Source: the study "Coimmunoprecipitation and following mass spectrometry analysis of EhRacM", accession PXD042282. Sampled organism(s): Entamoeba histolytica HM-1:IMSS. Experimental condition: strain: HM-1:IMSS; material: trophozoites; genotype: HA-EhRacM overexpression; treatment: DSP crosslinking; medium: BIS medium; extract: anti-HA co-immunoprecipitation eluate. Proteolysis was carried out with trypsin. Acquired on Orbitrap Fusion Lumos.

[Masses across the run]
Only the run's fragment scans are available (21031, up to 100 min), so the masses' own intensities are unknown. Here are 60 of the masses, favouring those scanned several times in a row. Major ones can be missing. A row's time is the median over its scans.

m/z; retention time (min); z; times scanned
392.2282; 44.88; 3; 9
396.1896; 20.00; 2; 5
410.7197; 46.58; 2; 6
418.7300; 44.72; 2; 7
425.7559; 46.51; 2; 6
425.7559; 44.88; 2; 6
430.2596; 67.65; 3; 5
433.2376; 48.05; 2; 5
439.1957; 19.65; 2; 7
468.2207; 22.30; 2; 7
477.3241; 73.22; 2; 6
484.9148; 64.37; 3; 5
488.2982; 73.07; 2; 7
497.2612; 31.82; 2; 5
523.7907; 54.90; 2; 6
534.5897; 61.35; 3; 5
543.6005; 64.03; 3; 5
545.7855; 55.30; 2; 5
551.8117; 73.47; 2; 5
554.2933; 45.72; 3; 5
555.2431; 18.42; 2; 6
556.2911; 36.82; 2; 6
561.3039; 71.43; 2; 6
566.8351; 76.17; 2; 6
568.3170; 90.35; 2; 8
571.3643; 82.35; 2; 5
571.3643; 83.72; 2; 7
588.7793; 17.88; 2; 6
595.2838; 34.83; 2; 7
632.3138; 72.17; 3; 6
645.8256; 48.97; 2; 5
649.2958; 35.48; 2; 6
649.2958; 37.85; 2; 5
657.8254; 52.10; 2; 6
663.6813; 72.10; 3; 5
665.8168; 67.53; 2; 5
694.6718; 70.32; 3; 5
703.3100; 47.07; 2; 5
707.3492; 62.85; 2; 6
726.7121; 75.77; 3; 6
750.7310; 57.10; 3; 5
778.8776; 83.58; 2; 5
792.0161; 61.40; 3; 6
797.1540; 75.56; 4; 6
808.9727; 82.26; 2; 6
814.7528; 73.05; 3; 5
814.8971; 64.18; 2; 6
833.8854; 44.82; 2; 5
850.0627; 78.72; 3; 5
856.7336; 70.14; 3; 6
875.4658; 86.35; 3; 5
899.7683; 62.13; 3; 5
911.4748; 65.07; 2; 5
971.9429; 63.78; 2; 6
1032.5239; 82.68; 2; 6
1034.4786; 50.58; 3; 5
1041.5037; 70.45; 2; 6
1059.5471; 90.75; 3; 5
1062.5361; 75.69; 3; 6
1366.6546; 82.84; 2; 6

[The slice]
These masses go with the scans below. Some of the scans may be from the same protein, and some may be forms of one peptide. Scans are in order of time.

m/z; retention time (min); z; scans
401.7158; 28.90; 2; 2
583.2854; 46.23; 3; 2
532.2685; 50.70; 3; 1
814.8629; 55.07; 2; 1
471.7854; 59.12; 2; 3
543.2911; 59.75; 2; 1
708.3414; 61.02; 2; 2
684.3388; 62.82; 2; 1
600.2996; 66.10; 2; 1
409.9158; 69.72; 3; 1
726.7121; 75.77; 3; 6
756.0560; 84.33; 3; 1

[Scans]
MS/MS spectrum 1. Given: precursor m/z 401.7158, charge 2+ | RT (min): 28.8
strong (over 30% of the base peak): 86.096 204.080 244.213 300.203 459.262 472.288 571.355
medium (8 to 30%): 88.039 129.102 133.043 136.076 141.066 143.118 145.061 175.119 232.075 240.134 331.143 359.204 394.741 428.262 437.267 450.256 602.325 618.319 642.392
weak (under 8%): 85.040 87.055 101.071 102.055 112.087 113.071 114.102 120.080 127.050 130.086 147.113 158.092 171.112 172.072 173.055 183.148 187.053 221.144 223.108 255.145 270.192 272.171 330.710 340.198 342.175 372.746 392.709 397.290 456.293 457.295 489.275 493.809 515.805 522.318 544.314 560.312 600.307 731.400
Possible identities:
* C(cam)AVISPR - 99%
Source protein: 40S ribosomal protein S15a, putative (EHI_073600, C4LXM0)
Peak assignments:
175.119: y1
272.171: y2
359.204: y3
472.288: y4
571.355: y5
642.392: y6
232.075: b2
331.143: b3
158.092: y1-NH3
255.145: y2-NH3
342.175: y3-NH3
133.043: a1
204.080: a2
392.709: precursor-H2O^2
143.118: internal-AV-CO
171.112: internal-AV
86.096: immonium L/I
112.087: immonium R-NH3

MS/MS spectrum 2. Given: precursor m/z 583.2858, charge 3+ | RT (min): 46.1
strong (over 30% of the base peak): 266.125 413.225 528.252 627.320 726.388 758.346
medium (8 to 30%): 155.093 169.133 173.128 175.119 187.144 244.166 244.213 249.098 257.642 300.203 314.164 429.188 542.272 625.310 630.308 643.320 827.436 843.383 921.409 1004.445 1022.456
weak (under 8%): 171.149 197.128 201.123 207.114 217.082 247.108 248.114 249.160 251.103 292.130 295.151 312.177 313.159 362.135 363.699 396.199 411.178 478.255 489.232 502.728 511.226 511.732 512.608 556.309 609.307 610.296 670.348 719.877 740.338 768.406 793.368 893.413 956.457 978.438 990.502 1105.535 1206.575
Possible identities:
* HQYITDYTVVDTHR - 99%
Source protein: 40S ribosomal protein S15a, putative (EHI_073600, C4LXM0)
Peak assignments:
175.119: y1
312.177: y2
413.225: y3
207.114: y3^2
528.252: y4
627.320: y5
314.164: y5^2
726.388: y6
363.699: y6^2
827.436: y7
990.502: y8
1105.535: y9
1206.575: y10
266.125: b2
429.188: b3
542.272: b4
643.320: b5
758.346: b6
921.409: b7
1022.456: b8
511.732: b8^2
295.151: y2-NH3
396.199: y3-NH3
511.226: y4-NH3
609.307: y5-H2O
610.296: y5-NH3
248.114: b2-H2O
249.098: b2-NH3
411.178: b3-H2O
625.310: b5-H2O
313.159: b5-H2O^2
740.338: b6-H2O
1004.445: b8-H2O
502.728: b8-H2O^2
893.413: a7
173.128: internal-TV-CO
201.123: internal-TV
217.082: internal-TD
292.130: internal-QY

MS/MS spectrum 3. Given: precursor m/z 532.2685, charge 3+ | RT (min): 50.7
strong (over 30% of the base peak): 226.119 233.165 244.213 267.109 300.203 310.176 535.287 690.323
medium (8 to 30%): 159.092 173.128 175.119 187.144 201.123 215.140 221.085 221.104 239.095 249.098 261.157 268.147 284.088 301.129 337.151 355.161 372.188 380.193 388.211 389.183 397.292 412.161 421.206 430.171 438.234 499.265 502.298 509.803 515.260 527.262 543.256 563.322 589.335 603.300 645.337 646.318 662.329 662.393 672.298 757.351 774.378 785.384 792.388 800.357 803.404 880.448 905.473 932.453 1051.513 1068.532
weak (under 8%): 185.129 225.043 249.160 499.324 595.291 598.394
Possible identities:
* FIEHYIEQPQYK - 99%
Source protein: Ras family GTPase (EHI_091090, C4M7P6)
Peak assignments:
310.176: y2
438.234: y3
535.287: y4
268.147: y4^2
792.388: y6
905.473: y7
1068.532: y8
603.300: y9^2
261.157: b2
527.262: b4
690.323: b5
803.404: b6
932.453: b7
421.206: y3-NH3
646.318: y5-NH3
774.378: y6-H2O
1051.513: y8-NH3
372.188: b3-H2O
233.165: a2
499.265: a4
662.329: a5
226.119: internal-QP
249.098: internal-EH-H2O
267.109: internal-EH
301.129: internal-HY
337.151: internal-EQP-H2O
355.161: internal-EQP
380.193: internal-IEH
389.183: internal-PQY
412.161: internal-EHY-H2O
430.171: internal-EHY
543.256: internal-IEHY

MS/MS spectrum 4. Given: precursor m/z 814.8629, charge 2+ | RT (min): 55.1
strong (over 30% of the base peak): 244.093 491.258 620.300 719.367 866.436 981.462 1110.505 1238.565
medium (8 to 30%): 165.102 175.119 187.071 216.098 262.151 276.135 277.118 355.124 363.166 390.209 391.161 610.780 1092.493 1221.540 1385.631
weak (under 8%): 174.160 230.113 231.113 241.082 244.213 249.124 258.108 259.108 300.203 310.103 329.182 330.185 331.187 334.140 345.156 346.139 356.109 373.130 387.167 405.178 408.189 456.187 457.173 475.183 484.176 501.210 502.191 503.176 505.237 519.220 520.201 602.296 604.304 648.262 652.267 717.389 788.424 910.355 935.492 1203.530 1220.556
Possible identities:
* GGEFQEDFVETQSR - 99%
Source protein: Ras family GTPase (EHI_091090, C4M7P6)
Peak assignments:
175.119: y1
262.151: y2
390.209: y3
491.258: y4
620.300: y5
719.367: y6
866.436: y7
981.462: y8
1110.505: y9
1238.565: y10
1385.631: y11
244.093: b3
391.161: b4
519.220: b5
648.262: b6
910.355: b8
1092.493: y9-H2O
1220.556: y10-H2O
1221.540: y10-NH3
610.780: y10-H2O^2
501.210: b5-H2O
502.191: b5-NH3
216.098: a3
363.166: a4
187.071: internal-GE
230.113: internal-TQ
249.124: internal-EF-CO
258.108: internal-QE
259.108: internal-EF-H2O
276.135: internal-FQ
277.118: internal-EF
334.140: internal-GEF
387.167: internal-EFQ-H2O
405.178: internal-EFQ
520.201: internal-FQED

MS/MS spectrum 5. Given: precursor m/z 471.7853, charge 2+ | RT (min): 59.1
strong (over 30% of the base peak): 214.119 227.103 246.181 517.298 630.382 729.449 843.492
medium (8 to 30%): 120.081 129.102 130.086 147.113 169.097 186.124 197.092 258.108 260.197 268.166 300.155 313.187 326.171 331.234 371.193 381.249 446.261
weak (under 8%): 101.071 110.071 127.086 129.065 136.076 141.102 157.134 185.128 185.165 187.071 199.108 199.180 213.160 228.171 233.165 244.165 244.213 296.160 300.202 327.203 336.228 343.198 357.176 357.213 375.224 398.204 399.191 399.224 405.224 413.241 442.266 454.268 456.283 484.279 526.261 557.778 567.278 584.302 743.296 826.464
Possible identities:
* VNVLADALK - 99%
Source protein: 40S ribosomal protein S15a, putative (EHI_073600, C4LXM0)
Peak assignments:
147.113: y1
260.197: y2
331.234: y3
446.261: y4
517.298: y5
630.382: y6
729.449: y7
843.492: y8
214.119: b2
313.187: b3
129.102: y1-H2O
130.086: y1-NH3
826.464: y8-NH3
413.241: y8-H2O^2
197.092: b2-NH3
296.160: b3-NH3
186.124: a2
157.134: internal-LA-CO
185.128: internal-LA
185.165: internal-VL-CO
187.071: internal-AD
213.160: internal-VL
258.108: internal-ADA
300.155: internal-LAD
327.203: internal-NVL
371.193: internal-LADA
399.224: internal-VLAD

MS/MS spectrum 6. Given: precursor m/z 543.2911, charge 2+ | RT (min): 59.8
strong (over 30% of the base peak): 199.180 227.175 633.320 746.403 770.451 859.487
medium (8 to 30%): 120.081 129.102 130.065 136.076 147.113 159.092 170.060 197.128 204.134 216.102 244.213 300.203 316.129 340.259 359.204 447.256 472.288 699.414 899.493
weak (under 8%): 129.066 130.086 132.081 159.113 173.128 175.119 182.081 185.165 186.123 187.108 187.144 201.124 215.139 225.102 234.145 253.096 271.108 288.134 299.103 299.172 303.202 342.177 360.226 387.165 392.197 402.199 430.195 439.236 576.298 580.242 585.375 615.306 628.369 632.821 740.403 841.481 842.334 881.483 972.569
Possible identities:
* WEANLLPSR - 99%
Source protein: 40S ribosomal protein S15a, putative (EHI_073600, C4LXM0)
Peak assignments:
175.119: y1
359.204: y3
472.288: y4
585.375: y5
699.414: y6
770.451: y7
899.493: y8
316.129: b2
387.165: b3
342.177: y3-NH3
881.483: y8-H2O
288.134: a2
299.172: internal-ANL
159.092: immonium W
Probably co-isolated: ILIIGESGVGK (2+), giving y1 147.113, y2 204.134, b2 227.175, y3 303.202, b3 340.259, y4 360.226, y5 447.256, y6 576.298, y7 633.320, y8 746.403, y9 859.487, y10 972.569

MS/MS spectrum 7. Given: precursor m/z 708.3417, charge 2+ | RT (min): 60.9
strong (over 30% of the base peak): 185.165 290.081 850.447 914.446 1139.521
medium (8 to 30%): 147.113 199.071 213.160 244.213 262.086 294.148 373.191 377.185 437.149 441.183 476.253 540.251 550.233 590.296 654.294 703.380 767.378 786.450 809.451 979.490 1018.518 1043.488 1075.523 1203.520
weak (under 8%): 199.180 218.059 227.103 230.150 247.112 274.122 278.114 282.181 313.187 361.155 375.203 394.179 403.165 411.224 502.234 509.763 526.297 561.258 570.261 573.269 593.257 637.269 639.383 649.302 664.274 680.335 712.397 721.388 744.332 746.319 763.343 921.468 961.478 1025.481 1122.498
Possible identities:
* VIC(cam)EFLNVM(ox)M(ox)K - 99%
Source protein: 40S ribosomal protein S15a, putative (EHI_073600, C4LXM0)
Peak assignments:
147.113: y1
294.148: y2
441.183: y3
540.251: y4
654.294: y5
767.378: y6
914.446: y7
1043.488: y8
1203.520: y9
213.160: b2
373.191: b3
502.234: b4
649.302: b5
230.150: y2-CH4SO
377.185: y3-CH4SO
476.253: y4-CH4SO
590.296: y5-CH4SO
637.269: y5-NH3
703.380: y6-CH4SO
850.447: y7-CH4SO
979.490: y8-CH4SO
1025.481: y8-H2O
1139.521: y9-CH4SO
593.257: y9-H2O^2
185.165: a2
247.112: internal-VM(ox)
262.086: internal-C(cam)E-CO
274.122: internal-IC(cam)
290.081: internal-C(cam)E
361.155: internal-NVM(ox)
375.203: internal-FLN
403.165: internal-IC(cam)E
437.149: internal-C(cam)EF
550.233: internal-IC(cam)EF

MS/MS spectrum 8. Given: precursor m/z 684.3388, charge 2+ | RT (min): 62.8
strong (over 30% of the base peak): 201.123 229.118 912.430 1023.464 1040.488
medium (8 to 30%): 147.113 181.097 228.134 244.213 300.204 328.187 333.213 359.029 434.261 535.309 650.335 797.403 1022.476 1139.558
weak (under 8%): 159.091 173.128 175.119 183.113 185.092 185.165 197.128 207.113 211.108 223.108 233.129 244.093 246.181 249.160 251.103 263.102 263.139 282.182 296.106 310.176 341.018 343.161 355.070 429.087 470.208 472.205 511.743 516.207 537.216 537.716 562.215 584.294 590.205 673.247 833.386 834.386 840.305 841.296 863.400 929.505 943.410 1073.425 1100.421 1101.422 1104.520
Possible identities:
* DLVQDFDTTSVK - 99%
Source protein: Ras family GTPase (EHI_091090, C4M7P6)
Peak assignments:
147.113: y1
246.181: y2
333.213: y3
434.261: y4
535.309: y5
650.335: y6
797.403: y7
912.430: y8
1040.488: y9
1139.558: y10
229.118: b2
328.187: b3
1022.476: y9-H2O
1023.464: y9-NH3
511.743: y9-H2O^2
211.108: b2-H2O
310.176: b3-H2O
201.123: a2
228.134: internal-VQ
244.093: internal-QD
263.102: internal-DF
343.161: internal-VQD

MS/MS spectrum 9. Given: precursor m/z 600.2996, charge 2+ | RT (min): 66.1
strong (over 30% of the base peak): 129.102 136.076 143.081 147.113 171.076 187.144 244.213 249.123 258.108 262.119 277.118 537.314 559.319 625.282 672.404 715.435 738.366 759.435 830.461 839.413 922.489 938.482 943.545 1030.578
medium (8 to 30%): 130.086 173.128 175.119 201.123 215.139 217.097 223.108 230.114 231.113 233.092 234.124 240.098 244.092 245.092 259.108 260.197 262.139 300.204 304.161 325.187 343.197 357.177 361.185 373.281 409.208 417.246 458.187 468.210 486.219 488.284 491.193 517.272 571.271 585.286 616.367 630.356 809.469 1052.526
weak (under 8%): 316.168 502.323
Possible identities:
* FNVTLSEFDK - 99%
Source protein: 40S ribosomal protein S15a, putative (EHI_073600, C4LXM0)
Peak assignments:
147.113: y1
262.139: y2
409.208: y3
625.282: y5
738.366: y6
839.413: y7
938.482: y8
1052.526: y9
262.119: b2
361.185: b3
129.102: y1-H2O
130.086: y1-NH3
245.092: b2-NH3
234.124: a2

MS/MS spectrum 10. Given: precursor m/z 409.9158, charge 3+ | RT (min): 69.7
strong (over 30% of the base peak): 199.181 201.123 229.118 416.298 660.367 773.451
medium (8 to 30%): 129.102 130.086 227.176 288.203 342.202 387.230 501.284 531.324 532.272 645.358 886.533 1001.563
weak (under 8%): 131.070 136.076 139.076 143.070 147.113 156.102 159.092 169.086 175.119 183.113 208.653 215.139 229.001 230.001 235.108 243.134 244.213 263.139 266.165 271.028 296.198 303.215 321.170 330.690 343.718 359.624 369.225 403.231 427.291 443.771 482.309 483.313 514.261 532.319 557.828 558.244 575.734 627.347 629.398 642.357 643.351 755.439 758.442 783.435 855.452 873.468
Possible identities:
* LLDIIEDLRK - 99%
Source protein: WD domain containing protein (EHI_107780, B1N4G3)
Peak assignments:
147.113: y1
303.215: y2
416.298: y3
208.653: y3^2
531.324: y4
266.165: y4^2
660.367: y5
330.690: y5^2
773.451: y6
387.230: y6^2
886.533: y7
443.771: y7^2
1001.563: y8
501.284: y8^2
557.828: y9^2
227.176: b2
342.202: b3
129.102: y1-H2O
130.086: y1-NH3
642.357: y5-H2O
755.439: y6-H2O
199.181: a2
201.123: internal-LD-CO
215.139: internal-IE-CO
229.118: internal-LD
243.134: internal-IE
514.261: internal-EDLR

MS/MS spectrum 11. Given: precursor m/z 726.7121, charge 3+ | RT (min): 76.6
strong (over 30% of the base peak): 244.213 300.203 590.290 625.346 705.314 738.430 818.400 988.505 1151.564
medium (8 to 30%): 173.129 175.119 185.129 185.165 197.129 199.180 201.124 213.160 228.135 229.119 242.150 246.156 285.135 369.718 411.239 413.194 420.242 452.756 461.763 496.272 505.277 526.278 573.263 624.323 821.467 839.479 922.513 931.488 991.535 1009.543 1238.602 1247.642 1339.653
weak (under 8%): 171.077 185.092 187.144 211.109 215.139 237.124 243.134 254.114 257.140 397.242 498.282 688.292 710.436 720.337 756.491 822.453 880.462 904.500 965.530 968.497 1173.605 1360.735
Possible identities:
* HFGALVLTTSYGILDNTEAR - 99%
Source protein: 40S ribosomal protein S15a, putative (EHI_073600, C4LXM0)
Peak assignments:
175.119: y1
246.156: y2
590.290: y5
705.314: y6
818.400: y7
931.488: y8
988.505: y9
1151.564: y10
1238.602: y11
1339.653: y12
285.135: b2
413.194: b4
526.278: b5
625.346: b6
738.430: b7
369.718: b7^2
839.479: b8
420.242: b8^2
1247.642: b12
624.323: b12^2
1360.735: b13
573.263: y5-NH3
688.292: y6-NH3
821.467: b8-H2O
411.239: b8-H2O^2
922.513: b9-H2O
461.763: b9-H2O^2
1009.543: b10-H2O
505.277: b10-H2O^2
257.140: a2
498.282: a5
710.436: a7
185.129: internal-AL
185.165: internal-LV-CO
187.144: internal-LT-CO
197.129: internal-LT-H2O
201.124: internal-LD-CO
213.160: internal-LV
215.139: internal-LT
229.119: internal-LD
242.150: internal-GAL

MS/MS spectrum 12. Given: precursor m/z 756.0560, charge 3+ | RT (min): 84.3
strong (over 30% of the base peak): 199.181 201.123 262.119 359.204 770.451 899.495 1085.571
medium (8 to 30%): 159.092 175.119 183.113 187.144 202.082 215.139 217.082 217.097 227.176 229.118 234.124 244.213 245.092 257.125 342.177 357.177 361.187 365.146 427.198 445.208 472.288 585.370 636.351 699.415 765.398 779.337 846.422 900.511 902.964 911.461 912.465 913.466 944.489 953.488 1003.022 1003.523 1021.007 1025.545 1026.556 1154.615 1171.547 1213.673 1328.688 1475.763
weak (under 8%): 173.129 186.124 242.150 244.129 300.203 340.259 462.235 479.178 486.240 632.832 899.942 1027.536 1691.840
Against scan 9, this peptide measures about 1066.56 Da heavier. Recurring here: that scan's b2 and b3. Moved by the same mass: scan 9's y1 to 1213.673 (y10 here), y2 to 1328.688 (y11 here), y3 to 1475.763 (y12 here), y5 to 1691.840 (y14 here).
Possible identities:
* FNVTLSEFDKWEANLLPSR - 99%
Source protein: 40S ribosomal protein S15a, putative (EHI_073600, C4LXM0)
Peak assignments:
175.119: y1
359.204: y3
472.288: y4
585.370: y5
699.415: y6
770.451: y7
899.495: y8
1085.571: y9
1213.673: y10
1328.688: y11
1475.763: y12
1691.840: y14
846.422: y14^2
902.964: y15^2
953.488: y16^2
262.119: b2
361.187: b3
462.235: b4
342.177: y3-NH3
944.489: y16-H2O^2
245.092: b2-NH3
445.208: b4-NH3
234.124: a2
173.129: internal-VT-CO
183.113: internal-VT-H2O
187.144: internal-TL-CO
199.181: internal-LL-CO
201.123: internal-VT
215.139: internal-TL
217.082: internal-SE
227.176: internal-LL
244.129: internal-DK
479.178: internal-SEFD
159.092: immonium W

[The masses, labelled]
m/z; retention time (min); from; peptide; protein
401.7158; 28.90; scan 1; C(cam)AVISPR; 40S ribosomal protein S15a, putative (C4LXM0)
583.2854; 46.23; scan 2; HQYITDYTVVDTHR; 40S ribosomal protein S15a, putative (C4LXM0)
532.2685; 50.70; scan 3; FIEHYIEQPQYK; Ras family GTPase (C4M7P6)
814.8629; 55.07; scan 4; GGEFQEDFVETQSR; Ras family GTPase (C4M7P6)
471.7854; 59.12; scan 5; VNVLADALK; 40S ribosomal protein S15a, putative (C4LXM0)
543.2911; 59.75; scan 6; WEANLLPSR; 40S ribosomal protein S15a, putative (C4LXM0)
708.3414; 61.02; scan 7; VIC(cam)EFLNVM(ox)M(ox)K; 40S ribosomal protein S15a, putative (C4LXM0)
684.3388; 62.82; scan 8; DLVQDFDTTSVK; Ras family GTPase (C4M7P6)
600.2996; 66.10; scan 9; FNVTLSEFDK; 40S ribosomal protein S15a, putative (C4LXM0)
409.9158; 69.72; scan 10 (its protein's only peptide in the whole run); LLDIIEDLRK; WD domain containing protein (B1N4G3) (rests on one peptide)
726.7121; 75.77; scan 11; HFGALVLTTSYGILDNTEAR; 40S ribosomal protein S15a, putative (C4LXM0)
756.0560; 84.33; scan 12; FNVTLSEFDKWEANLLPSR; 40S ribosomal protein S15a, putative (C4LXM0)

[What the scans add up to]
- Scans 1, 2, 5, 6, 7, 9, 11 and 12: 8 peptides of 40S ribosomal protein S15a, putative (EHI_073600, C4LXM0). These scans cover residues 4-12, 33-57 and 72-117 of its 130 residues.
- Scans 3, 4 and 8: 3 peptides of Ras family GTPase (EHI_091090, C4M7P6). These scans cover residues 25-38, 95-106 and 123-134 of its 201 residues.